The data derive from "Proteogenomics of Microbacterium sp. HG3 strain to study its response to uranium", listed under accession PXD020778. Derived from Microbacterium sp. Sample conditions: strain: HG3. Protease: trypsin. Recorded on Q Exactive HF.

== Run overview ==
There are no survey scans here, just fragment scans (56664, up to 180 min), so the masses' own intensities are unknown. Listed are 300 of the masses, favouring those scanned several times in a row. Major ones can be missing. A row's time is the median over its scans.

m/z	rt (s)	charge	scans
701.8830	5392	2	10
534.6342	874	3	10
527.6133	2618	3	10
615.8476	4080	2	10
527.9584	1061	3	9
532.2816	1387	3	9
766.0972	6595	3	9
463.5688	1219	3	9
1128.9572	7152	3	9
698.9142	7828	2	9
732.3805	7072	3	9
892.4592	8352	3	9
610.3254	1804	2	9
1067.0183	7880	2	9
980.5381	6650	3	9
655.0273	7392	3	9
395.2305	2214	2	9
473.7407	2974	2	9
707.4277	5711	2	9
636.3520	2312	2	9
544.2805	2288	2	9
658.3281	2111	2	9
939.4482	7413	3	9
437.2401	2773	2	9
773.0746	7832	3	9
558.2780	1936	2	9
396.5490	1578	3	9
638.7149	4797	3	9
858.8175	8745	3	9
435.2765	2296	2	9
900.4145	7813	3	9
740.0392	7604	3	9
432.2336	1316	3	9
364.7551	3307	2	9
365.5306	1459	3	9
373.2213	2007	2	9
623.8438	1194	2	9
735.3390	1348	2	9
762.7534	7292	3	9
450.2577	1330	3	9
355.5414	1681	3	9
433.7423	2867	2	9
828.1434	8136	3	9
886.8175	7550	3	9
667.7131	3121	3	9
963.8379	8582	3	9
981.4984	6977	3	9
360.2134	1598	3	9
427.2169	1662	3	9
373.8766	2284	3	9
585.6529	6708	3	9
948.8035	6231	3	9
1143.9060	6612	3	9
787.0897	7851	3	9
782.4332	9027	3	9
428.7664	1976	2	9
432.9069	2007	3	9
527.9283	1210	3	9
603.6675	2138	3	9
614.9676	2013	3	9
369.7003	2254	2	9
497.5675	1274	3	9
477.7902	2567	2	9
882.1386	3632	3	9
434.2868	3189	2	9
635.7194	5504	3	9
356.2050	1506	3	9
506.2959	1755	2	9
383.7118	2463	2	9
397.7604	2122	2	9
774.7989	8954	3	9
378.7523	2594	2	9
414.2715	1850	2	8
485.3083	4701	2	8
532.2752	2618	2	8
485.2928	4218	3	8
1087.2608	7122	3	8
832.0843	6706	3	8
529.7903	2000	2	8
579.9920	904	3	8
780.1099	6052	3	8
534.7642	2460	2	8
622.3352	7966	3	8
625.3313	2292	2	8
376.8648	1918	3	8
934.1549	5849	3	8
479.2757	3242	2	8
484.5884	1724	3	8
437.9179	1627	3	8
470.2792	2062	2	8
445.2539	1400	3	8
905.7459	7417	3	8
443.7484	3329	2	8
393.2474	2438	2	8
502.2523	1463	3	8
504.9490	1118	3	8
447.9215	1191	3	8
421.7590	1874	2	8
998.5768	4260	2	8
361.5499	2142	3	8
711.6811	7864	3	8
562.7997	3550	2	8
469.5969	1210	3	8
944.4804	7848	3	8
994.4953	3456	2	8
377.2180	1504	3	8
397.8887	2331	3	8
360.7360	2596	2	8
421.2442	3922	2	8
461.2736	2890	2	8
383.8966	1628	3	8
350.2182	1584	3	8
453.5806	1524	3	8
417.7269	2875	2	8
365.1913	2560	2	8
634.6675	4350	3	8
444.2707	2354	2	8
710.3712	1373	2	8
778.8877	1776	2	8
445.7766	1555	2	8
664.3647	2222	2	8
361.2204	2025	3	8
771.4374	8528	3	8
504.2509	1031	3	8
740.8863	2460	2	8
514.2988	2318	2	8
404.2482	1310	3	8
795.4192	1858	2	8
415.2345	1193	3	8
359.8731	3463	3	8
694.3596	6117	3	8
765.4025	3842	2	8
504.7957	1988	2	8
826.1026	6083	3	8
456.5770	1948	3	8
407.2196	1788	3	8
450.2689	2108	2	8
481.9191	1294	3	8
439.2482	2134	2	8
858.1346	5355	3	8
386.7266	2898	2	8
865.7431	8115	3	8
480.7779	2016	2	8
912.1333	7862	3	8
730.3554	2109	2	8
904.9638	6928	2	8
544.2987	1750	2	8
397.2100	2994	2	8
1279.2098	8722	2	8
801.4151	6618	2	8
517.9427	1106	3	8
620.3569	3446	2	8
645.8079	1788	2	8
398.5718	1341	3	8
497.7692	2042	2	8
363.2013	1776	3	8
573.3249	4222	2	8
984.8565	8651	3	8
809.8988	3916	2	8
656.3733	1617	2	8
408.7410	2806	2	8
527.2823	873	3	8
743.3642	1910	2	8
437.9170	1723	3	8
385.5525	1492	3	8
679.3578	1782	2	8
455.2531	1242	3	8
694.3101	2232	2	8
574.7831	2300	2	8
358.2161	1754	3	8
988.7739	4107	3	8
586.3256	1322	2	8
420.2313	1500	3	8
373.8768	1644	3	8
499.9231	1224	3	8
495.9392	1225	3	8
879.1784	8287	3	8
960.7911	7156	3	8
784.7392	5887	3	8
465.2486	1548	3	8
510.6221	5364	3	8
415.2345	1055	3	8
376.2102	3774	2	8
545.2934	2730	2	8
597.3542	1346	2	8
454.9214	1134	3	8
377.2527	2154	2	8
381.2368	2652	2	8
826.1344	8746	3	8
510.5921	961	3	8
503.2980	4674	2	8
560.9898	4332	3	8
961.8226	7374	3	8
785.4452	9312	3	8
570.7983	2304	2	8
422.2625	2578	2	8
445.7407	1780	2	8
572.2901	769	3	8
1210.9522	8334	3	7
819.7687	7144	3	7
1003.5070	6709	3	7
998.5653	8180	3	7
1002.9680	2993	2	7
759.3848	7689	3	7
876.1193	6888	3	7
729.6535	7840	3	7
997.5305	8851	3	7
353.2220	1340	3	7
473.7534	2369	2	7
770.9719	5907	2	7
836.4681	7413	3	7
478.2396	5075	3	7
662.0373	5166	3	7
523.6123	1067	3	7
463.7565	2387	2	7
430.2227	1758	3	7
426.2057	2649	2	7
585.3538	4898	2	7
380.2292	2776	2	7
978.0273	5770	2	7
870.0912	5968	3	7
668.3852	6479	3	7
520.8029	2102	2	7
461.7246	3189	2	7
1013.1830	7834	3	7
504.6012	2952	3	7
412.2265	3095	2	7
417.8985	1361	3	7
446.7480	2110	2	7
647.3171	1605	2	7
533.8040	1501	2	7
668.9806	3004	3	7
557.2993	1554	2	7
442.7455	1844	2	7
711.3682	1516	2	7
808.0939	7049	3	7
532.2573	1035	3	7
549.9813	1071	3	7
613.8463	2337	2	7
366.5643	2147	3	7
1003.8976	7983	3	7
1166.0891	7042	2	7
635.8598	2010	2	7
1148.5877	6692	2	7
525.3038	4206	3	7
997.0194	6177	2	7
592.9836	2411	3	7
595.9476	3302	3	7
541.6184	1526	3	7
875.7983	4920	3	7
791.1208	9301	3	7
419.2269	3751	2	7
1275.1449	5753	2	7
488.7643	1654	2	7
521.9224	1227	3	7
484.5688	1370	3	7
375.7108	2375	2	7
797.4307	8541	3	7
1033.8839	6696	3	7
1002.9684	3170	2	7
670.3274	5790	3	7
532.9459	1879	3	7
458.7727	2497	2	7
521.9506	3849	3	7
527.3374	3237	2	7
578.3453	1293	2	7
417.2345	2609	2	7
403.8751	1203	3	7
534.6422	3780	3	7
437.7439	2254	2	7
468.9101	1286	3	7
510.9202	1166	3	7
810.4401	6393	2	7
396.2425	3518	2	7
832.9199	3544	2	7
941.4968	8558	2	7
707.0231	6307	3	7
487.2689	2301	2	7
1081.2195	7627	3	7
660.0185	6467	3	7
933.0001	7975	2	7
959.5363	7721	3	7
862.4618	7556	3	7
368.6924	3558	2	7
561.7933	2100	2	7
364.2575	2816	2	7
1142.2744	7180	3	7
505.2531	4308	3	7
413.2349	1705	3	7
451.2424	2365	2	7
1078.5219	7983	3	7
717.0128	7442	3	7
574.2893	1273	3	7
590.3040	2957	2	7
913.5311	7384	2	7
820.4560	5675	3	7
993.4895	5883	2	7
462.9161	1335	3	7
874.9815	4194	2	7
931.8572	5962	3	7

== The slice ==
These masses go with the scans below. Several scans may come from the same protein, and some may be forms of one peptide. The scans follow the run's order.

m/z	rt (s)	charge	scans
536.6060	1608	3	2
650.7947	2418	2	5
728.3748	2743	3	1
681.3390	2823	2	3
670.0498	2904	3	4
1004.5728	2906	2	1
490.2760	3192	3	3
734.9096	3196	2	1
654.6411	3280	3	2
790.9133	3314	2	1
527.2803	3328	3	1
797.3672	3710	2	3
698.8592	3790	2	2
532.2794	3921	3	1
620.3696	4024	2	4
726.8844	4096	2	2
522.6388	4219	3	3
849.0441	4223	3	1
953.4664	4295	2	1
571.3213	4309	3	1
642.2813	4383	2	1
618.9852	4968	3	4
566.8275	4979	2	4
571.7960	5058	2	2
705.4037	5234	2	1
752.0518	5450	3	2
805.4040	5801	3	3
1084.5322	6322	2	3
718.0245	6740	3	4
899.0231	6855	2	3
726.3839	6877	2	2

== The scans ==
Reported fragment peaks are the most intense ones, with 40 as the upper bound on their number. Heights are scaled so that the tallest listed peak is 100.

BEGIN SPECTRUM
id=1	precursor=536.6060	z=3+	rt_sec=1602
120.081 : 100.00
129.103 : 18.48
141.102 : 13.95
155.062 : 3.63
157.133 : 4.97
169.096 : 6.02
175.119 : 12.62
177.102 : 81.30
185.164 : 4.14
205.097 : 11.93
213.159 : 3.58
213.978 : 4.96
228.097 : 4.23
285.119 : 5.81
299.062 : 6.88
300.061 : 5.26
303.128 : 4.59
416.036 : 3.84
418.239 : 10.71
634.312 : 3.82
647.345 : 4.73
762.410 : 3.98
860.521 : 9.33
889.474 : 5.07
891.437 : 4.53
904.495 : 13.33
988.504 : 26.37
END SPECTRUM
Sequence: GFGSSALPEKTDGSVR (probable)
Assigned peaks: F immonium at 120.081; y1 at 175.119; a2 at 177.102; b2 at 205.097; int(GSSA) at 303.128; y4 at 418.239; y6 at 634.312; y7 at 762.410; y9 at 988.504

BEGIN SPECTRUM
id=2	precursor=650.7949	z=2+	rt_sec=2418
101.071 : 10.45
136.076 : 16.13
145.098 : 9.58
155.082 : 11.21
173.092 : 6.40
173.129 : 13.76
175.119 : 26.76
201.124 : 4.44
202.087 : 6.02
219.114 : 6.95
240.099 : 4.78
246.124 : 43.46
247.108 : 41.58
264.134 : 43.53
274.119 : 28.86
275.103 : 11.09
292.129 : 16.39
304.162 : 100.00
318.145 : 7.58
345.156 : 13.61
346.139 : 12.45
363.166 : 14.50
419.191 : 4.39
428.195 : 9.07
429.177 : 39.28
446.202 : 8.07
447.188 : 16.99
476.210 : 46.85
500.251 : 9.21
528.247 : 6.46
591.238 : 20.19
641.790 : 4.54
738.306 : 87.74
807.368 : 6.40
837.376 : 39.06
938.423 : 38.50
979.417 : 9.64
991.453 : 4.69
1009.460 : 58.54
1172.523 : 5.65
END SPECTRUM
Sequence: QYATVFDGDER (secure)
Assigned peaks: a1 at 101.071; Y immonium at 136.076; int(AT-CO) at 145.098; int(AT-H2O) at 155.082; int(AT) at 173.092; int(TV-CO) at 173.129; y1 at 175.119; int(TV) at 201.124; a2 at 264.134; b2-H2O at 274.119; b2-NH3 at 275.103; b2 at 292.129; y2 at 304.162; b3-H2O at 345.156; b3-NH3 at 346.139; b3 at 363.166; y3 at 419.191; b4-H2O at 446.202; b4-NH3 at 447.188; y4 at 476.210; y5 at 591.238; precursor-H2O++ at 641.790; y6 at 738.306; b7-H2O at 807.368; y7 at 837.376; y8 at 938.423; b9-H2O at 979.417; y9-H2O at 991.453; y9 at 1009.460; y10 at 1172.523

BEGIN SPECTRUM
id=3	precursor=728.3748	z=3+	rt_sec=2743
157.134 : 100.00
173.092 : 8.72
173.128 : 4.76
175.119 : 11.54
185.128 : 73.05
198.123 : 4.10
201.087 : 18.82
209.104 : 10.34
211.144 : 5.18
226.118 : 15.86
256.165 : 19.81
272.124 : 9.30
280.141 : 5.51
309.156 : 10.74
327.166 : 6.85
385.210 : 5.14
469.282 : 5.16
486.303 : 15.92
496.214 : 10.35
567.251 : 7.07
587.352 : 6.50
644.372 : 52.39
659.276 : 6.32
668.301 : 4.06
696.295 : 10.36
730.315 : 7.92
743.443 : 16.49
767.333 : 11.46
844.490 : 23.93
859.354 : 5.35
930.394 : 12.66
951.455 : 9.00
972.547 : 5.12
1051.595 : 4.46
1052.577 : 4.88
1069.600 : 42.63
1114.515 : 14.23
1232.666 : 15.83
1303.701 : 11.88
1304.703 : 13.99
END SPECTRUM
Sequence: ALAEATDAHAYPQTVGTPTLR (secure)
Assigned peaks: a2 at 157.134; int(AT) at 173.092; y1 at 175.119; b2 at 185.128; int(PQ-CO) at 198.123; int(AE) at 201.087; int(AH) at 209.104; int(PQ) at 226.118; b3 at 256.165; int(AEA) at 272.124; int(AHA) at 280.141; int(PQT-H2O) at 309.156; int(PQT) at 327.166; b4 at 385.210; y4-NH3 at 469.282; y4 at 486.303; y5 at 587.352; y6 at 644.372; y7 at 743.443; y8 at 844.490; b10 at 951.455; y9 at 972.547; y10-H2O at 1051.595; y10-NH3 at 1052.577; y10 at 1069.600; b11 at 1114.515; y11 at 1232.666; y12 at 1303.701; y12 isotope at 1304.703

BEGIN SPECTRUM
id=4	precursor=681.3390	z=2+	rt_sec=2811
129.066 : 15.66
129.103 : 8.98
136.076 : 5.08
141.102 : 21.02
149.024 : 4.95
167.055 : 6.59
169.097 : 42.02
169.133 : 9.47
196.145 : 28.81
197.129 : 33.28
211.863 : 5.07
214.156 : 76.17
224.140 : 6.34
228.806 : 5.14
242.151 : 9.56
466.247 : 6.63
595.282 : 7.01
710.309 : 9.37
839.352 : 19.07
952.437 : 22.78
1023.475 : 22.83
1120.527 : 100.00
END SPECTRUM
Sequence: QIPAIEDEYAGR (secure)
Assigned peaks: int(AG) at 129.066; Y immonium at 136.076; int(PA-CO) at 141.102; int(PA) at 169.097; a2 at 214.156; b2-H2O at 224.140; b2 at 242.151; y5 at 595.282; y6 at 710.309; y7 at 839.352; y8 at 952.437; y9 at 1023.475; y10 at 1120.527

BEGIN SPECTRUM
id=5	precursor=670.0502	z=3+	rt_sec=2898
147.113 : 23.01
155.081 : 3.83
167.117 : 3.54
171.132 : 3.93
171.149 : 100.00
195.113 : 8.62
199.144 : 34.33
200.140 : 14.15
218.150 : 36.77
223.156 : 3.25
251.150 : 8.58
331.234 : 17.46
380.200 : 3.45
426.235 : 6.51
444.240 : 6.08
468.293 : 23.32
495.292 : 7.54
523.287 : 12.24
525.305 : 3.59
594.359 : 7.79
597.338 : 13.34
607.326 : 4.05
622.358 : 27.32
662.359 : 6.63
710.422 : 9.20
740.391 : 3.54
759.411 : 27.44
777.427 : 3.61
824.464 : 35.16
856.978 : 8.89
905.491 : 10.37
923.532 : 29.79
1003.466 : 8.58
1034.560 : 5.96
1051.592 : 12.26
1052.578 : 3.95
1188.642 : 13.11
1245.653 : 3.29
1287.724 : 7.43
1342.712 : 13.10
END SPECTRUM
Sequence: VVPPGTGIVHQVNIEHLAK (secure)
Assigned peaks: y1 at 147.113; int(PG) at 155.081; int(PP-CO) at 167.117; a2 at 171.149; int(PP) at 195.113; b2 at 199.144; y2-H2O at 200.140; y2 at 218.150; int(HL-CO) at 223.156; int(HL) at 251.150; y3 at 331.234; int(PGTGI) at 426.235; y4 at 468.293; int(PPGTGI) at 523.287; int(PGTGIV) at 525.305; y5 at 597.338; y6 at 710.422; y7 at 824.464; y16++ at 856.978; y8 at 923.532; y9-NH3 at 1034.560; y9 at 1051.592; y10 at 1188.642; y11 at 1287.724

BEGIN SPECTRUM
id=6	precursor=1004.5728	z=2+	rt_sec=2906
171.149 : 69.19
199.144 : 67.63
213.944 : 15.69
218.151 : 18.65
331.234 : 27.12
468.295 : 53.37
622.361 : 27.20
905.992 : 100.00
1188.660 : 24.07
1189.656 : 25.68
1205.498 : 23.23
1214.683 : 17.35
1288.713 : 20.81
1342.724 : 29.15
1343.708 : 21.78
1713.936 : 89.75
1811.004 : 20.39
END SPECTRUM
Same neutral mass as scan 5, in a different charge state and at about the same time. Shared peaks include scan 5's b2, y2, y3, y4 and y10.
Sequence: VVPPGTGIVHQVNIEHLAK (probable)
Assigned peaks: a2 at 171.149; b2 at 199.144; y2 at 218.151; y3 at 331.234; y4 at 468.295; y10 at 1188.660; y10 isotope at 1189.656

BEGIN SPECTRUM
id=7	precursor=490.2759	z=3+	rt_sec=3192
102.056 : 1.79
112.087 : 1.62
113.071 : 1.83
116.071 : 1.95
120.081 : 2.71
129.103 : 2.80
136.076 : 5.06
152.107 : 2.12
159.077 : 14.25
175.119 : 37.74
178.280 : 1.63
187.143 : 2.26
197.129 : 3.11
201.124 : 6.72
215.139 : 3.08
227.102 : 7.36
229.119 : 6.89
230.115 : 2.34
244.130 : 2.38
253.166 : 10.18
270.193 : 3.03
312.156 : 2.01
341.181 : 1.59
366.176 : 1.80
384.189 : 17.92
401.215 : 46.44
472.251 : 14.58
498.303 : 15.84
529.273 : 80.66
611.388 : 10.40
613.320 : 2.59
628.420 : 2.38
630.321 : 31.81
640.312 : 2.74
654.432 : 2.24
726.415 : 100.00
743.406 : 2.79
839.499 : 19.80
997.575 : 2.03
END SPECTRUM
Sequence: IRVELDLTGAPER (secure)
Assigned peaks: E immonium at 102.056; R-NH3 immonium at 112.087; int(TG) at 159.077; y1 at 175.119; int(LT-CO) at 187.143; int(LT-H2O) at 197.129; int(VE-CO) at 201.124; int(LT) at 215.139; int(PE) at 227.102; int(VE) at 229.119; int(TGA) at 230.115; b2-NH3 at 253.166; b2 at 270.193; y3-NH3 at 384.189; y3 at 401.215; y4 at 472.251; b4 at 498.303; y5 at 529.273; b5 at 611.388; y6 at 630.321; b6 at 726.415; y7 at 743.406; b7 at 839.499; b9 at 997.575

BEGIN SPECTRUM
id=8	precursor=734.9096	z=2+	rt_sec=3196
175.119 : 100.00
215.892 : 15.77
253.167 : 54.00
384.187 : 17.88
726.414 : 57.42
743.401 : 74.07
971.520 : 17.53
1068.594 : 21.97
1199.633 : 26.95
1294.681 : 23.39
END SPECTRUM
Same neutral mass as scan 7, at another charge and at about the same time. Shared peaks include that scan's b6, y1 and y7.
Sequence: IRVELDLTGAPER (probable)
Assigned peaks: y1 at 175.119; b2-NH3 at 253.167; y3-NH3 at 384.187; b6 at 726.414; y7 at 743.401; y9 at 971.520; b10 at 1068.594; y11 at 1199.633; b12 at 1294.681

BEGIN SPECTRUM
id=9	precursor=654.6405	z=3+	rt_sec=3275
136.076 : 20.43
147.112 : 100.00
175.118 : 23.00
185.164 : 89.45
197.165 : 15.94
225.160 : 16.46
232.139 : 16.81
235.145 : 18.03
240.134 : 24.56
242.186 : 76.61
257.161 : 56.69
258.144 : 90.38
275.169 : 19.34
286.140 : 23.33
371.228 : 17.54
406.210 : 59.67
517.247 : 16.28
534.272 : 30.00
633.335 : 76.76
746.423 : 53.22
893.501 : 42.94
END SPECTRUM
Sequence: no peptide assigned

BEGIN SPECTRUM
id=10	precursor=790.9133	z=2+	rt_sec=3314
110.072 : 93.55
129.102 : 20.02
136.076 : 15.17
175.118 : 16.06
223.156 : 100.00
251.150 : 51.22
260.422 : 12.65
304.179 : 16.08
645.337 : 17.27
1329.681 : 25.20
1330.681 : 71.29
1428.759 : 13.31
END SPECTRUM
Sequence: HIAATAAAIDLPEMR isolated at M+1 (uncertain)
Assigned peaks: H immonium at 110.072; y1 at 175.118; a2 at 223.156; b2 at 251.150; b3-H2O at 304.179; y5 at 645.337; y13 at 1329.681; y13 isotope at 1330.681

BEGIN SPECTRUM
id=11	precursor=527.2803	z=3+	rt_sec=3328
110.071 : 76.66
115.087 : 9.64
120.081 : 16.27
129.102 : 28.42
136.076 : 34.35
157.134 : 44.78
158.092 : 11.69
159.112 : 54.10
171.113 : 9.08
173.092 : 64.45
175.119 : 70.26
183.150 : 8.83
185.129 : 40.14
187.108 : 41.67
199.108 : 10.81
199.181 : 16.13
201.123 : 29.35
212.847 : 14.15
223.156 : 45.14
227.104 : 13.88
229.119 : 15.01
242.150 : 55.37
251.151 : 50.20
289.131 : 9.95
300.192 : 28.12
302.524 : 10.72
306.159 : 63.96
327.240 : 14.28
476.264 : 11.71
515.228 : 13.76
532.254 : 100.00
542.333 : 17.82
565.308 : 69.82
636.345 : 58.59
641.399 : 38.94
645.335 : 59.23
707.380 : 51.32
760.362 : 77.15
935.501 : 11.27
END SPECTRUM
Sequence: HIAATAAAIDLPEMR (secure)
Assigned peaks: H immonium at 110.071; int(IA-CO) at 157.134; y1-NH3 at 158.092; int(AT) at 173.092; y1 at 175.119; int(IA) at 185.129; int(PE-CO) at 199.108; int(ID-CO) at 201.123; a2 at 223.156; int(PE) at 227.104; int(ID) at 229.119; b2 at 251.151; y2-NH3 at 289.131; y2 at 306.159; b5-H2O at 476.264; y4-NH3 at 515.228; y4 at 532.254; b6 at 565.308; b7 at 636.345; y5 at 645.335; b8 at 707.380; y6 at 760.362; b10 at 935.501

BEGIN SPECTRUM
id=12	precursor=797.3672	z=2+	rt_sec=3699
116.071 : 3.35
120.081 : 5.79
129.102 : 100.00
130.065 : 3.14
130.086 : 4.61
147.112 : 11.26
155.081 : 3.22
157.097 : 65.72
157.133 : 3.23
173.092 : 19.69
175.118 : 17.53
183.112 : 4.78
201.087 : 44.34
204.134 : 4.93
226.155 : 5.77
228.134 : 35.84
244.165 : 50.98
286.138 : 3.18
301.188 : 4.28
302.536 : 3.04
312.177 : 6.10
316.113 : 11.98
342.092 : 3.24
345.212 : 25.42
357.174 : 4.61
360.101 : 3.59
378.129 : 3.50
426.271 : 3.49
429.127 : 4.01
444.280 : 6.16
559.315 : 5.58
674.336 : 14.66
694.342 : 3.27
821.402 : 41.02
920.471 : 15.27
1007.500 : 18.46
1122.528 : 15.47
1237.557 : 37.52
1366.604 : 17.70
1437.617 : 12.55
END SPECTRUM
Sequence: GVAEDDSVFDDVTPK (secure)
Assigned peaks: F immonium at 120.081; a2 at 129.102; y1-NH3 at 130.086; y1 at 147.112; b2 at 157.097; int(AE-CO) at 173.092; int(AE) at 201.087; y2-H2O at 226.155; b3 at 228.134; y2 at 244.165; int(AED) at 316.113; int(EDD-H2O) at 342.092; y3 at 345.212; b4 at 357.174; int(EDD) at 360.101; int(FDD) at 378.129; y4-H2O at 426.271; y4 at 444.280; y6 at 674.336; y7 at 821.402; y8 at 920.471; y9 at 1007.500; y10 at 1122.528; y11 at 1237.557; y12 at 1366.604

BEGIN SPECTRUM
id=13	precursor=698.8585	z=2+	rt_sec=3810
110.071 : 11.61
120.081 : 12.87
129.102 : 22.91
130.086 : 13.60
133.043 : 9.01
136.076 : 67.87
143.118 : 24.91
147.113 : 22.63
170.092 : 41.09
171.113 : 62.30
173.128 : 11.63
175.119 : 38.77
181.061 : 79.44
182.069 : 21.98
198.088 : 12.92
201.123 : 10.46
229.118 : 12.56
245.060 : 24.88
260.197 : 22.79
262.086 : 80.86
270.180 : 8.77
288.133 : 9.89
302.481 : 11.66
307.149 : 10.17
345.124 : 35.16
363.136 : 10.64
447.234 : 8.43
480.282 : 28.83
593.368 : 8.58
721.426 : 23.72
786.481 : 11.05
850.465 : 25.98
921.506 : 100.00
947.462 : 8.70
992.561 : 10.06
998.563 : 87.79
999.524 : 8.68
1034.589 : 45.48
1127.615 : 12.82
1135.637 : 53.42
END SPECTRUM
Sequence: NM(ox)TIAEQLGYLK (secure)
Assigned peaks: y1-H2O at 129.102; y1-NH3 at 130.086; Y immonium at 136.076; int(LG-CO) at 143.118; y1 at 147.113; int(LG) at 171.113; b2-CH4SO at 198.088; b2-NH3 at 245.060; y2 at 260.197; b2 at 262.086; b3-H2O at 345.124; b3 at 363.136; y4 at 480.282; y5 at 593.368; y6 at 721.426; y7 at 850.465; y8 at 921.506; y9 at 1034.589; y10 at 1135.637

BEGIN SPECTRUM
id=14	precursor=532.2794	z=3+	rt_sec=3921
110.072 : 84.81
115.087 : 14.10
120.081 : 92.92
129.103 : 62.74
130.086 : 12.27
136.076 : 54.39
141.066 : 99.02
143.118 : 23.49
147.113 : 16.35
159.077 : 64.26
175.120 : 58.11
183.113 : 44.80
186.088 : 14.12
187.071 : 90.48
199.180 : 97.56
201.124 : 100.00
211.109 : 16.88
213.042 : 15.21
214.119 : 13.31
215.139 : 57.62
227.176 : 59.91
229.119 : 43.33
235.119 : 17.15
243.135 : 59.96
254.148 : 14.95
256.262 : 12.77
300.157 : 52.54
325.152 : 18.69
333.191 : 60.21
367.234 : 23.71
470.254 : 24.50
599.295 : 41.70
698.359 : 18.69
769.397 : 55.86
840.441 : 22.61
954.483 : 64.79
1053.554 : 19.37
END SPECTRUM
Sequence: ADLIEVNAAVEHWK (secure)
Assigned peaks: H immonium at 110.072; y1-H2O at 129.103; y1-NH3 at 130.086; y1 at 147.113; a2 at 159.077; b2 at 187.071; b3 at 300.157; y2 at 333.191; y3 at 470.254; y4 at 599.295; y5 at 698.359; y6 at 769.397; y7 at 840.441; y8 at 954.483; y9 at 1053.554

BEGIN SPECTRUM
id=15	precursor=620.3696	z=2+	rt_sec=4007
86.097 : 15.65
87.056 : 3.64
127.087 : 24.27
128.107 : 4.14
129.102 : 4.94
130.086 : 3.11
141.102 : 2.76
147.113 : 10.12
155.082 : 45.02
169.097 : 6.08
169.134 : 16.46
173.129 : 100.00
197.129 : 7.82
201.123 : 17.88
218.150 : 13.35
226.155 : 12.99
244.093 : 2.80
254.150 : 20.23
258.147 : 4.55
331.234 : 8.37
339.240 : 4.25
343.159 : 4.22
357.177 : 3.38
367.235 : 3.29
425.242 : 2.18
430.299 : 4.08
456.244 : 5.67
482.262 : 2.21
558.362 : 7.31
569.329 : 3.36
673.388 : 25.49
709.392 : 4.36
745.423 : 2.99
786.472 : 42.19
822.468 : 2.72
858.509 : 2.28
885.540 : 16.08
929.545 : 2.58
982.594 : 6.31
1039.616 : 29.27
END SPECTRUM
Sequence: SIGPVLDQVIAK (secure)
Assigned peaks: L/I immonium at 86.097; int(GP-CO) at 127.087; y1-H2O at 129.102; y1-NH3 at 130.086; y1 at 147.113; int(GP) at 155.082; int(PV-CO) at 169.134; a2 at 173.129; int(PV) at 197.129; b2 at 201.123; y2 at 218.150; int(DQ) at 244.093; int(GPV) at 254.150; b3 at 258.147; y3 at 331.234; int(DQV) at 343.159; int(LDQ) at 357.177; int(IGPV) at 367.235; int(PVLD) at 425.242; y4 at 430.299; int(VLDQ) at 456.244; y5 at 558.362; y6 at 673.388; y7 at 786.472; y8 at 885.540; y9 at 982.594; y10 at 1039.616

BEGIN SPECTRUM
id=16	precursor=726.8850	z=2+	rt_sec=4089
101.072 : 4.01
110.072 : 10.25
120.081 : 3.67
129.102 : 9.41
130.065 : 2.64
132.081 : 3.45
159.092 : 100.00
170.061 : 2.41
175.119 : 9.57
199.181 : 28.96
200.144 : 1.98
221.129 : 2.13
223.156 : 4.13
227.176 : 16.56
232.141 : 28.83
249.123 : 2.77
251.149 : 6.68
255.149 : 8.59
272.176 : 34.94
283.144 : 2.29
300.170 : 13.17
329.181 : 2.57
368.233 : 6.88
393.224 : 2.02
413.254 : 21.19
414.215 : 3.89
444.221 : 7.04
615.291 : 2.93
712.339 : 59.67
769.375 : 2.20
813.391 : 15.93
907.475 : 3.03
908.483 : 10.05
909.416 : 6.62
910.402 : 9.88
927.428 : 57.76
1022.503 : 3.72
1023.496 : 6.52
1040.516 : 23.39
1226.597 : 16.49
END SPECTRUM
Sequence: LIWINTPGNPDGR (secure)
Assigned peaks: W immonium at 159.092; y1 at 175.119; a2 at 199.181; b2 at 227.176; y2 at 232.141; int(IW-CO) at 272.176; int(IW) at 300.170; int(INT) at 329.181; b3 at 413.254; int(WIN) at 414.215; y4 at 444.221; y6 at 615.291; y7 at 712.339; y8 at 813.391; y9-H2O at 909.416; y9-NH3 at 910.402; y9 at 927.428; y10-H2O at 1022.503; y10-NH3 at 1023.496; y10 at 1040.516; y11 at 1226.597

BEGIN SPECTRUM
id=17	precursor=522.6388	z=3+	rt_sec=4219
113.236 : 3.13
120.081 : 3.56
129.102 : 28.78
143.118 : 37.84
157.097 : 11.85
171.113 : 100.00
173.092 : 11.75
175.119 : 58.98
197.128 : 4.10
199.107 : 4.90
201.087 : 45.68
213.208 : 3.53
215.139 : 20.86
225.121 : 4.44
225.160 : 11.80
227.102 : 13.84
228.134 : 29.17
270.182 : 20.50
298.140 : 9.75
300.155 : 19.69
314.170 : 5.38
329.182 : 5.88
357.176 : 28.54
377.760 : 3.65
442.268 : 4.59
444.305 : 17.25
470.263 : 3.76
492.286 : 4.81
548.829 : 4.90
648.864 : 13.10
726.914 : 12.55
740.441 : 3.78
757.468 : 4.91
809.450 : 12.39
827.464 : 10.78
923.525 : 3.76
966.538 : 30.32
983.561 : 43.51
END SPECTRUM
Sequence: IGVAEIPEALELRR (probable); else LGVAEIPEALELRR (outside chance)
Assigned peaks under the best match: int(GV-CO) at 129.102; a2 at 143.118; int(GV) at 157.097; b2 at 171.113; int(AE-CO) at 173.092; y1 at 175.119; int(PE-CO) at 199.107; int(AE) at 201.087; int(PE) at 227.102; int(GVA) at 228.134; b3 at 270.182; int(PEA) at 298.140; int(VAE) at 300.155; int(AEI) at 314.170; int(GVAE) at 357.176; a5 at 442.268; y3 at 444.305; b5 at 470.263; y8++ at 492.286; y9++ at 548.829; y11++ at 648.864; y13++ at 726.914; y6-NH3 at 740.441; y6 at 757.468; y8-NH3 at 966.538; y8 at 983.561

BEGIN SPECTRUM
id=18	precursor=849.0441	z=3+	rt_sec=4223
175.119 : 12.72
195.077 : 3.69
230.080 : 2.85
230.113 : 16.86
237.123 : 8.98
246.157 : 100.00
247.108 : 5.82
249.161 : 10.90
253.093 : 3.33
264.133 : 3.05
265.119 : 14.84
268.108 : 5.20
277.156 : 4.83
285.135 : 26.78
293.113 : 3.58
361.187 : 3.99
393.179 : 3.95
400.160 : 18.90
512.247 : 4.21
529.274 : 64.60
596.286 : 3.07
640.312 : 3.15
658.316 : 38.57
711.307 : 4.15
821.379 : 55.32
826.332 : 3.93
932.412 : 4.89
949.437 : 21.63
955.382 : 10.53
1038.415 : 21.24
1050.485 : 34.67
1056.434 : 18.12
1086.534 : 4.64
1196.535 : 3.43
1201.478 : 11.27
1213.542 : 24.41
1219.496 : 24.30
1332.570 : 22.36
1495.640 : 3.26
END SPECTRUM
Sequence: FHDPVDDETYLYTQYEPADAR (secure)
Assigned peaks: y1 at 175.119; int(TQ) at 230.113; int(TY-CO) at 237.123; y2 at 246.157; int(TY-H2O) at 247.108; int(YL-CO) at 249.161; int(HD) at 253.093; int(TY) at 265.119; int(YL) at 277.156; b2 at 285.135; int(YE) at 293.113; y3 at 361.187; int(YTQ) at 393.179; b3 at 400.160; y5-NH3 at 512.247; y5 at 529.274; b5 at 596.286; y6-H2O at 640.312; y6 at 658.316; b6 at 711.307; y7 at 821.379; b7 at 826.332; y8-NH3 at 932.412; y8 at 949.437; b8 at 955.382; b9-H2O at 1038.415; y9 at 1050.485; b9 at 1056.434; y10-NH3 at 1196.535; b10-H2O at 1201.478; y10 at 1213.542; b10 at 1219.496; b11 at 1332.570; b12 at 1495.640

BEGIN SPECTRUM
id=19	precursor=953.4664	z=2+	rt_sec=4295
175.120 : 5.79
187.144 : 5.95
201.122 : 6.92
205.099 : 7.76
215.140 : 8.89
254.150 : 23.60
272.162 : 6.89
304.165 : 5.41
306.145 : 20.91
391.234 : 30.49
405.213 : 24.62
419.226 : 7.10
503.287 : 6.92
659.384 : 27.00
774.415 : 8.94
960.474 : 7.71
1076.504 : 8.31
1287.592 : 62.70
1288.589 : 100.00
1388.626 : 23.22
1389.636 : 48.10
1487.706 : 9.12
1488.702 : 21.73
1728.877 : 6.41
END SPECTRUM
Sequence: LTGFVTPDDADDGVNLTR (secure)
Assigned peaks: y1 at 175.120; a2 at 187.144; int(VT) at 201.122; int(GF) at 205.099; b2 at 215.140; b3-H2O at 254.150; b3 at 272.162; int(GFV) at 304.165; int(TGF) at 306.145; a4 at 391.234; int(TGFV) at 405.213; b4 at 419.226; y4 at 503.287; y6 at 659.384; y7 at 774.415; y9 at 960.474; y12 at 1287.592; y13 at 1388.626; y14 at 1487.706

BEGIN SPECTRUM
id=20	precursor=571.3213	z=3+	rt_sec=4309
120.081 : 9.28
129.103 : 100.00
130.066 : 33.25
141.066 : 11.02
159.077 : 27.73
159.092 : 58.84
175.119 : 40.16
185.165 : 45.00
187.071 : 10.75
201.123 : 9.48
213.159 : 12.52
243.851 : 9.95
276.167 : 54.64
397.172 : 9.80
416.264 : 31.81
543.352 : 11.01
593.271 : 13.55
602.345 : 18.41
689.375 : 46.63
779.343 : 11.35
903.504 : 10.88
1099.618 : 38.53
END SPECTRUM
Sequence: DAINAKPVTLSWLQR (secure)
Assigned peaks: a2 at 159.077; W immonium at 159.092; y1 at 175.119; b2 at 187.071; int(VT) at 201.123; b4-NH3 at 397.172; y3 at 416.264; y4 at 602.345; y5 at 689.375; y7 at 903.504; y9 at 1099.618

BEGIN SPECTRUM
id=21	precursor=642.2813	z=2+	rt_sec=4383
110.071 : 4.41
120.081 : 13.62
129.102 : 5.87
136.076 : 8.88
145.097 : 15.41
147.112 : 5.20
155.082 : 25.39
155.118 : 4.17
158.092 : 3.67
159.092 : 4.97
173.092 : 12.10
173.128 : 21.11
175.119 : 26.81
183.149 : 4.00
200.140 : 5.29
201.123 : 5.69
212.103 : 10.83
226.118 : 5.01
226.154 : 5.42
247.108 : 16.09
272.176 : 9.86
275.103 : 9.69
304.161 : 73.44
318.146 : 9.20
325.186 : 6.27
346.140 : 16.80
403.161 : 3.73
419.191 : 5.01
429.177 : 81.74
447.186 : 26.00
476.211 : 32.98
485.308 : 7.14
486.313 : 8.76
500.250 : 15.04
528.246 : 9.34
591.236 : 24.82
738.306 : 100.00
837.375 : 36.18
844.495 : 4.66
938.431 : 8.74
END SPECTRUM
Against scan 2, the neutral mass is about 17.03 Da lighter. Recurring here: that scan's y1, y2, y3, y4, y5, y6, y7 and y8. Moved by the same mass: that scan's b2 to 275.103, b3 to 346.140.
Sequence: (pyro)-QYATVFDGDER (secure)
Assigned peaks: F immonium at 120.081; Y immonium at 136.076; int(AT-CO) at 145.097; int(AT-H2O) at 155.082; y1-NH3 at 158.092; int(AT) at 173.092; int(TV-CO) at 173.128; y1 at 175.119; int(TV) at 201.123; a2 at 247.108; b2 at 275.103; y2 at 304.161; a3 at 318.146; b3 at 346.140; y3 at 419.191; b4-H2O at 429.177; b4 at 447.186; y4 at 476.211; b5-H2O at 528.246; y5 at 591.236; y6 at 738.306; y7 at 837.375; y8 at 938.431

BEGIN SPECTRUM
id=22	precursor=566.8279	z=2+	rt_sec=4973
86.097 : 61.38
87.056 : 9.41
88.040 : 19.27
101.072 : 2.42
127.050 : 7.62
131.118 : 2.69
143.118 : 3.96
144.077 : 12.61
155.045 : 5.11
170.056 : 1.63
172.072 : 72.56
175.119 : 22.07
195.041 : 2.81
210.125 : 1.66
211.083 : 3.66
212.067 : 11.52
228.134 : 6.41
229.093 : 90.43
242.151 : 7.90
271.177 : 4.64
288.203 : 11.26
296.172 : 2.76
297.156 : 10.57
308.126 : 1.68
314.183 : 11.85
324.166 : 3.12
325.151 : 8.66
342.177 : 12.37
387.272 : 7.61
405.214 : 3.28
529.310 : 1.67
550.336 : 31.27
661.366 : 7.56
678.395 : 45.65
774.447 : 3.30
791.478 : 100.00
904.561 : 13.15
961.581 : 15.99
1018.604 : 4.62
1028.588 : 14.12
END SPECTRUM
Sequence: NGGILQYVLR (secure)
Assigned peaks: L/I immonium at 86.097; a1 at 87.056; Q immonium at 101.072; a2 at 144.077; b2-NH3 at 155.045; b2 at 172.072; y1 at 175.119; b3-H2O at 211.083; b3-NH3 at 212.067; int(GGI) at 228.134; b3 at 229.093; int(LQ) at 242.151; y2-NH3 at 271.177; y2 at 288.203; a4 at 314.183; b4-H2O at 324.166; b4-NH3 at 325.151; b4 at 342.177; y3 at 387.272; int(LQY) at 405.214; y4 at 550.336; y5-NH3 at 661.366; y5 at 678.395; y6-NH3 at 774.447; y6 at 791.478; y7 at 904.561; y8 at 961.581; y9 at 1018.604

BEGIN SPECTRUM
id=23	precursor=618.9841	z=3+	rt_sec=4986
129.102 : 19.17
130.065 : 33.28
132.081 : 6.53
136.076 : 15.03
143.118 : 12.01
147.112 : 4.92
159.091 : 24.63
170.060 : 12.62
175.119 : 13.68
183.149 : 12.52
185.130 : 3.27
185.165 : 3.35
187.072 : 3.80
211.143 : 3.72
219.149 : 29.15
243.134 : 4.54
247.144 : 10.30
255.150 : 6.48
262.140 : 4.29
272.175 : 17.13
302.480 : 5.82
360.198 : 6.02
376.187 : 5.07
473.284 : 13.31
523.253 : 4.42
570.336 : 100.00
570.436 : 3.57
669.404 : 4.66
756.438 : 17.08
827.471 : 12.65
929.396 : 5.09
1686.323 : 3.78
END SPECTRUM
Sequence: FVEFYGEGVASVPLANR (secure)
Assigned peaks: Y immonium at 136.076; y1 at 175.119; int(PL-CO) at 183.149; int(LA) at 185.130; int(GE) at 187.072; int(PL) at 211.143; a2 at 219.149; b2 at 247.144; y3 at 360.198; b3 at 376.187; y4 at 473.284; b4 at 523.253; y5 at 570.336; y6 at 669.404; y7 at 756.438; y8 at 827.471; b8 at 929.396

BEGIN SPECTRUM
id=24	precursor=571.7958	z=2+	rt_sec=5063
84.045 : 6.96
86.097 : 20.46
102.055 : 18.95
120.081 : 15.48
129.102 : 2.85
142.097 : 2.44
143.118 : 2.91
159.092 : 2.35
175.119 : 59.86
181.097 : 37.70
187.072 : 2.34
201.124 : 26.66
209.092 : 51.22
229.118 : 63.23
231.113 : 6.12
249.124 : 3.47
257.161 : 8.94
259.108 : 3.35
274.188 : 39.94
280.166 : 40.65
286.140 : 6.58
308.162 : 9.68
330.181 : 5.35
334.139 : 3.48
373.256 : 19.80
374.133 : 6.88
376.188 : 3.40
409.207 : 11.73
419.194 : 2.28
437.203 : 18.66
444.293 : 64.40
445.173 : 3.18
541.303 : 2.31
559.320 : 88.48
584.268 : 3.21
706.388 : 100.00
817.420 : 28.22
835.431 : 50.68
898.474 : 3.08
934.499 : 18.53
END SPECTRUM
Sequence: (pyro)-QPVEFDAVVR (secure)
Assigned peaks: a1 at 84.045; E immonium at 102.055; F immonium at 120.081; y1 at 175.119; a2 at 181.097; int(DA) at 187.072; int(VE-CO) at 201.124; b2 at 209.092; int(VE) at 229.118; y2-NH3 at 257.161; y2 at 274.188; y5++ at 280.166; int(DAV) at 286.140; b3 at 308.162; int(FDA) at 334.139; y3 at 373.256; int(VEF) at 376.188; a4 at 409.207; b4-H2O at 419.194; b4 at 437.203; y4 at 444.293; y5 at 559.320; b5 at 584.268; y6 at 706.388; y7-H2O at 817.420; y7 at 835.431; y8 at 934.499

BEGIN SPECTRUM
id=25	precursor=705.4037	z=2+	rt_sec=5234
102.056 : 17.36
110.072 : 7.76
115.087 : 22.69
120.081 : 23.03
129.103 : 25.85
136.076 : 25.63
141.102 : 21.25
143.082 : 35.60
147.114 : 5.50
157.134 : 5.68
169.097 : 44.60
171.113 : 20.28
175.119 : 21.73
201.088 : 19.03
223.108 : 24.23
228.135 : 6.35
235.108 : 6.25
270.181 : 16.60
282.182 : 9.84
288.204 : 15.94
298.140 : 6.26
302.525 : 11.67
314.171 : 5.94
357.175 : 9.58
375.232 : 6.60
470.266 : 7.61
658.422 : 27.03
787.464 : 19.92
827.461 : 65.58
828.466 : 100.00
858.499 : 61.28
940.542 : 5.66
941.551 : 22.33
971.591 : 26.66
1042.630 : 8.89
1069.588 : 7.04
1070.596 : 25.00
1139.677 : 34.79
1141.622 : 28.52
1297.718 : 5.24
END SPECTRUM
Compared with scan 17, the neutral mass is about 156.10 Da lighter. Recurring here: that scan's b2, b3, b5 and y1. Moved by the same mass: that scan's y3 to 288.204 (y2 here), y8 to 827.461 (y7 here).
Sequence: IGVAEIPEALELR (probable); else LGVAEIPEALELR (outside chance)
Assigned peaks under the best match: E immonium at 102.056; b2 at 171.113; y1 at 175.119; b3 at 270.181; y2 at 288.204; b5 at 470.266; y7 at 827.461; y8 at 940.542; y9 at 1069.588

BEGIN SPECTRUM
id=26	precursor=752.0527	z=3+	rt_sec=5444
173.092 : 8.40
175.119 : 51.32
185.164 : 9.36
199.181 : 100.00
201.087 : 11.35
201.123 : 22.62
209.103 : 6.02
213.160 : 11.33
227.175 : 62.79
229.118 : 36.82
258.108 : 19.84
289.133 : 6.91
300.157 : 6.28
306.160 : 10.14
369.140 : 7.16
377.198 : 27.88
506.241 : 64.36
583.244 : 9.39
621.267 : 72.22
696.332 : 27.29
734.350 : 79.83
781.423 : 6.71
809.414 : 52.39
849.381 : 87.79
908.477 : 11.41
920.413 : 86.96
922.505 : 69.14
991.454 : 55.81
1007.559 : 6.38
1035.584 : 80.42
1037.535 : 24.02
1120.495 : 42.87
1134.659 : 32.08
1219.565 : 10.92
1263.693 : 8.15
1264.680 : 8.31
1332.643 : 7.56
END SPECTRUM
Sequence: ILTASDHALLVEAADLDEAMR (secure)
Assigned peaks: int(TA) at 173.092; y1 at 175.119; int(LV-CO) at 185.164; a2 at 199.181; int(EA) at 201.087; int(VE-CO) at 201.123; int(HA) at 209.103; int(LV) at 213.160; b2 at 227.175; int(VE) at 229.118; int(AAD) at 258.108; y2-NH3 at 289.133; int(VEA) at 300.157; y2 at 306.160; y3 at 377.198; y4 at 506.241; y5 at 621.267; y6 at 734.350; a8 at 781.423; b8 at 809.414; y7 at 849.381; y8 at 920.413; b9 at 922.505; y9 at 991.454; b10 at 1035.584; y10 at 1120.495; b11 at 1134.659; y11 at 1219.565; b12 at 1263.693; y12 at 1332.643

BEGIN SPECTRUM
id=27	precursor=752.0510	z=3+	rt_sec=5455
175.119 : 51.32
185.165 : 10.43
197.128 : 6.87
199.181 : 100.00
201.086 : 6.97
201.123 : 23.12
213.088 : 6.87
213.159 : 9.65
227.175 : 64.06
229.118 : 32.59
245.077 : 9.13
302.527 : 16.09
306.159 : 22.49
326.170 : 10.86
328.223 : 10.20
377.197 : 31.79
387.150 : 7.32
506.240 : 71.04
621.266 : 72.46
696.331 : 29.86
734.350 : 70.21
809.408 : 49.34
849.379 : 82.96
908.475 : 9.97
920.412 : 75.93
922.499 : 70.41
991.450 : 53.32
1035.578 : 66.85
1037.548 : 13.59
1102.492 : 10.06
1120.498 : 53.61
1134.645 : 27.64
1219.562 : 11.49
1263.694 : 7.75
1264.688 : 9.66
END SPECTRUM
The same precursor as scan 26 and at about the same time. The peaks in common include that scan's y4, y5, y6, y7, y8, y9, y10 and y11.
Sequence: ILTASDHALLVEAADLDEAMR (secure)
Assigned peaks: y1 at 175.119; int(LV-CO) at 185.165; a2 at 199.181; int(EA) at 201.086; int(VE-CO) at 201.123; int(LV) at 213.159; b2 at 227.175; int(VE) at 229.118; int(DE) at 245.077; y2 at 306.159; b3 at 328.223; y3 at 377.197; int(EAAD) at 387.150; y4 at 506.240; y5 at 621.266; y6 at 734.350; b8 at 809.408; y7 at 849.379; y8 at 920.412; b9 at 922.499; y9 at 991.450; b10 at 1035.578; y10-H2O at 1102.492; y10 at 1120.498; b11 at 1134.645; y11 at 1219.562; b12 at 1263.694; b12 isotope at 1264.688

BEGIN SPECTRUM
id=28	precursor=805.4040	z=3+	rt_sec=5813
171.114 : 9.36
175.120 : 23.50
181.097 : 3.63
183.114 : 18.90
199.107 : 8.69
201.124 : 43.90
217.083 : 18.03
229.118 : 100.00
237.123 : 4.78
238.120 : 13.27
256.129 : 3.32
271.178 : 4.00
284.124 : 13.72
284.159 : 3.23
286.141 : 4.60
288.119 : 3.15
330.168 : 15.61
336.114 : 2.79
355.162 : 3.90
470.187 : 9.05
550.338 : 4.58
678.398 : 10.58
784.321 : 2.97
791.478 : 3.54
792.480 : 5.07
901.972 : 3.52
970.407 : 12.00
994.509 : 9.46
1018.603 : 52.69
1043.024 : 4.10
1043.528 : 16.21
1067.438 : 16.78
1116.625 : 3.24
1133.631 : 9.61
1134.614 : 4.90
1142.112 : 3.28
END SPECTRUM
Compared with scan 22, the neutral mass is about 1281.55 Da heavier. Shared peaks include that scan's y1, y4, y5, y6 and y9.
Sequence: IDTPGEADYYRN(deam)GGILQYVLR (probable)
Assigned peaks: int(GI) at 171.114; y1 at 175.120; int(TP-H2O) at 181.097; int(TP) at 199.107; a2 at 201.124; int(DT) at 217.083; b2 at 229.118; int(TPG-H2O) at 238.120; int(TPG) at 256.129; y2-NH3 at 271.178; int(PGE) at 284.124; b3 at 330.168; int(PGEA) at 355.162; int(PGEAD) at 470.187; y4 at 550.338; y5 at 678.398; y6 at 791.478; y17++ at 994.509; y9 at 1018.603; y18++ at 1043.024; y10-NH3 at 1116.625; y10 at 1133.631

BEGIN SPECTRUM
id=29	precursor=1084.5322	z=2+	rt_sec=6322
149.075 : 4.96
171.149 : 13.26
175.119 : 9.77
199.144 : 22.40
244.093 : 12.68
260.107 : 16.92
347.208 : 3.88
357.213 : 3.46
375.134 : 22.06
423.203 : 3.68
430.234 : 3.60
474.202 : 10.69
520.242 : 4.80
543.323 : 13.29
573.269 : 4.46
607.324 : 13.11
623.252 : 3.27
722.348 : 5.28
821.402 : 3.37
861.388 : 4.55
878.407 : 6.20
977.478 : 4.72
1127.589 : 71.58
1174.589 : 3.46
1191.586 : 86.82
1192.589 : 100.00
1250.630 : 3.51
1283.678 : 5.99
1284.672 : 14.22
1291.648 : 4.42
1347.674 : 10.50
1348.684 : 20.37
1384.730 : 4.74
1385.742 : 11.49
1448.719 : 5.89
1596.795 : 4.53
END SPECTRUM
Sequence: VVMQDFTGVPC(cam)IVDLATM(ox)R (secure)
Assigned peaks: a2 at 171.149; y1 at 175.119; b2 at 199.144; int(MQD) at 375.134; y3 at 423.203; int(VMQD) at 474.202; y5-CH4SO at 543.323; b5 at 573.269; y5 at 607.324; y6 at 722.348; b8-NH3 at 861.388; b8 at 878.407; b9 at 977.478; y10-CH4SO at 1127.589; y10 at 1191.586; y10 isotope at 1192.589; y12-CH4SO at 1283.678; y12 at 1347.674; y13-CH4SO at 1384.730; y13 at 1448.719

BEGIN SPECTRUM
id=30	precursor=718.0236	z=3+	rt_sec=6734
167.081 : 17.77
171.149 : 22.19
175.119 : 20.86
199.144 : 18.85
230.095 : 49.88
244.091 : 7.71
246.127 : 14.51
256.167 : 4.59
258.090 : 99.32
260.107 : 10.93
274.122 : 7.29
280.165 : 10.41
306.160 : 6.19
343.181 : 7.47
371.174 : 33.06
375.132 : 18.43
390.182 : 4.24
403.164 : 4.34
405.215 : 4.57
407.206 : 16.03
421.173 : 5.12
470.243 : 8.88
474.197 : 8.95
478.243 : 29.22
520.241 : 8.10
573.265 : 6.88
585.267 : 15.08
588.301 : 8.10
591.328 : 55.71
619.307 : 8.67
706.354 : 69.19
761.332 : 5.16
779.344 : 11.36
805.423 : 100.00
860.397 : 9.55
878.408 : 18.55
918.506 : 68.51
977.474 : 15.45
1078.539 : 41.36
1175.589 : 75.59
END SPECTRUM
Compared with scan 29, this peptide measures about 16.00 Da lighter. Shared peaks include scan 29's b2, b5, b8, b9 and y1. Shifted by that mass: scan 29's y3 to 407.206, y5 to 591.328, y6 to 706.354, y10 to 1175.589.
Sequence: VVMQDFTGVPC(cam)IVDLATMR (secure)
Assigned peaks: a2 at 171.149; y1 at 175.119; b2 at 199.144; int(PC(cam)-CO) at 230.095; int(QD) at 244.091; int(C(cam)I-CO) at 246.127; int(PC(cam)) at 258.090; int(MQ) at 260.107; int(C(cam)I) at 274.122; y2 at 306.160; int(PC(cam)I) at 371.174; int(MQD) at 375.132; y3-NH3 at 390.182; int(FTGV) at 405.215; y3 at 407.206; int(DFTG) at 421.173; int(VPC(cam)I) at 470.243; int(VMQD) at 474.197; y4 at 478.243; b5 at 573.265; int(PC(cam)IVD) at 585.267; y10++ at 588.301; y5 at 591.328; y6 at 706.354; y7 at 805.423; b8-H2O at 860.397; b8 at 878.408; y8 at 918.506; b9 at 977.474; y9 at 1078.539; y10 at 1175.589

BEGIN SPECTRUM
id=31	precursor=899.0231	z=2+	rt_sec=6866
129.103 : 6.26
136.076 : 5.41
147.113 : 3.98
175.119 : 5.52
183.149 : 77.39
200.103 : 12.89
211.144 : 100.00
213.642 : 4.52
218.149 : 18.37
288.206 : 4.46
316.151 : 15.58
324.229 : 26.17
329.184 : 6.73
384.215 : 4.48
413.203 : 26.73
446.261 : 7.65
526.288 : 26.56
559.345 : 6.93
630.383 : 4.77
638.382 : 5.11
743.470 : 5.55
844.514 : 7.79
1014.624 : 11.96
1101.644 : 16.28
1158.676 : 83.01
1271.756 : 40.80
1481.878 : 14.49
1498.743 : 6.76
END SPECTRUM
Sequence: SDIPLIGSGLTLALVEAK (secure)
Assigned peaks: y1-H2O at 129.103; y1 at 147.113; int(IP-CO) at 183.149; int(IP) at 211.144; y2 at 218.149; b3 at 316.151; int(IPL) at 324.229; y3-H2O at 329.184; b4 at 413.203; y4 at 446.261; b5 at 526.288; y5 at 559.345; y6 at 630.383; y7 at 743.470; y8 at 844.514; y10 at 1014.624; y11 at 1101.644; y12 at 1158.676; y13 at 1271.756

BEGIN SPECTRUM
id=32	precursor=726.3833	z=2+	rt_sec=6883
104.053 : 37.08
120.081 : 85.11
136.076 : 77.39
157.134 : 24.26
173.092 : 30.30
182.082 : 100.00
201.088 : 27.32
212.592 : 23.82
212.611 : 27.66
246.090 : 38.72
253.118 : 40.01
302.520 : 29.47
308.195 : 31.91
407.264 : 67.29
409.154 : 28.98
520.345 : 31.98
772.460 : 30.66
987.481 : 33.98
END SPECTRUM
Sequence: MNYLASPPLVIAY (secure)
Assigned peaks: M immonium at 104.053; Y immonium at 136.076; y1 at 182.082; b2 at 246.090; y2 at 253.118; int(PPL) at 308.195; int(PPLV) at 407.264; b3 at 409.154; int(PPLVI) at 520.345; y7 at 772.460

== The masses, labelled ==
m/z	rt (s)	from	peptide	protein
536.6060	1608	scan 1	GFGSSALPEKTDGSVR	-
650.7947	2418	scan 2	QYATVFDGDER	Aconitate hydratase A (A0AAD3X587)
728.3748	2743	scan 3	ALAEATDAHAYPQTVGTPTLR	dapC
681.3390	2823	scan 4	QIPAIEDEYAGR	-
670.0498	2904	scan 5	VVPPGTGIVHQVNIEHLAK	Aconitate hydratase A (A0AAD3X587)
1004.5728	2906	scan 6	VVPPGTGIVHQVNIEHLAK	Aconitate hydratase A (A0AAD3X587)
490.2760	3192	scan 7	IRVELDLTGAPER	pepN
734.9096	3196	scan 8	IRVELDLTGAPER	pepN
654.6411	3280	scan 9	unassigned	-
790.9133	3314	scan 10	HIAATAAAIDLPEMR isolated at M+1 (uncertain)	Alanine racemase (A0A4Y4B844), if the peptide is right
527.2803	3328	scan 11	HIAATAAAIDLPEMR	Alanine racemase (A0A4Y4B844)
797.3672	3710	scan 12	GVAEDDSVFDDVTPK	Ribonuclease J (A0ACD4B1R2)
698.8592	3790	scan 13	NM(ox)TIAEQLGYLK	Ribonuclease J (A0ACD4B1R2)
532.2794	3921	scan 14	ADLIEVNAAVEHWK	-
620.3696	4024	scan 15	SIGPVLDQVIAK	Ribonuclease J (A0ACD4B1R2)
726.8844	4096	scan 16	LIWINTPGNPDGR	dapC
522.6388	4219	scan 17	IGVAEIPEALELRR	Alanine racemase (A0A4Y4B844)
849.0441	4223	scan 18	FHDPVDDETYLYTQYEPADAR	pepN
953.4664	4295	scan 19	LTGFVTPDDADDGVNLTR	-
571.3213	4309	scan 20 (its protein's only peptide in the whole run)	DAINAKPVTLSWLQR	Uncharacterized protein (A0A4Y4B561) (rests on one peptide)
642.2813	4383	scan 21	(pyro)-QYATVFDGDER	Aconitate hydratase A (A0AAD3X587)
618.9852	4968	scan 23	FVEFYGEGVASVPLANR	Aconitate hydratase A (A0AAD3X587)
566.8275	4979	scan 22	NGGILQYVLR	Aconitate hydratase A (A0AAD3X587)
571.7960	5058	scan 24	(pyro)-QPVEFDAVVR	Aconitate hydratase A (A0AAD3X587)
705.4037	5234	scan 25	IGVAEIPEALELR	Alanine racemase (A0A4Y4B844)
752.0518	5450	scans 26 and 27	ILTASDHALLVEAADLDEAMR	-
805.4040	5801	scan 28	IDTPGEADYYRN(deam)GGILQYVLR	Aconitate hydratase A (A0AAD3X587)
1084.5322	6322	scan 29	VVMQDFTGVPC(cam)IVDLATM(ox)R	Aconitate hydratase A (A0AAD3X587)
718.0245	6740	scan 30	VVMQDFTGVPC(cam)IVDLATMR	Aconitate hydratase A (A0AAD3X587)
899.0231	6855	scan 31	SDIPLIGSGLTLALVEAK	Ribonuclease J (A0ACD4B1R2)
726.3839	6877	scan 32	MNYLASPPLVIAY	Aconitate hydratase A (A0AAD3X587)

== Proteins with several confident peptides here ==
- Scans 2, 5, 6, 21, 22, 23, 24, 28, 29, 30 and 32: 8 peptides of Aconitate hydratase A (F6W70_08850, A0AAD3X587, Microbacterium maritypicum). These scans cover residues 82-100, 168-186, 280-296, 583-595, 647-657 and 911-941 of its 944 residues.
- Scans 3 and 16: 2 peptides of Aminotransferase (dapC, A0AAJ5V954, Microbacterium maritypicum). These scans cover residues 47-67 and 149-161 of its 374 residues.
- Scans 7, 8 and 18: 2 peptides of Aminopeptidase N (pepN, A0AAD3X676, Microbacterium maritypicum). These scans cover residues 23-35 and 112-132 of its 829 residues.
- Scans 11, 17 and 25: 3 peptides of Alanine racemase (alr_2, A0A4Y4B844, Microbacterium maritypicum). These scans cover residues 58-71 and 198-212 of its 368 residues. Scan 10 may belong here too.
- Scans 12, 13, 15 and 31: 4 peptides of Ribonuclease J (NMQ05_10300, A0ACD4B1R2, Microbacterium maritypicum). These scans cover residues 98-115, 217-228, 269-280 and 496-510 of its 558 residues.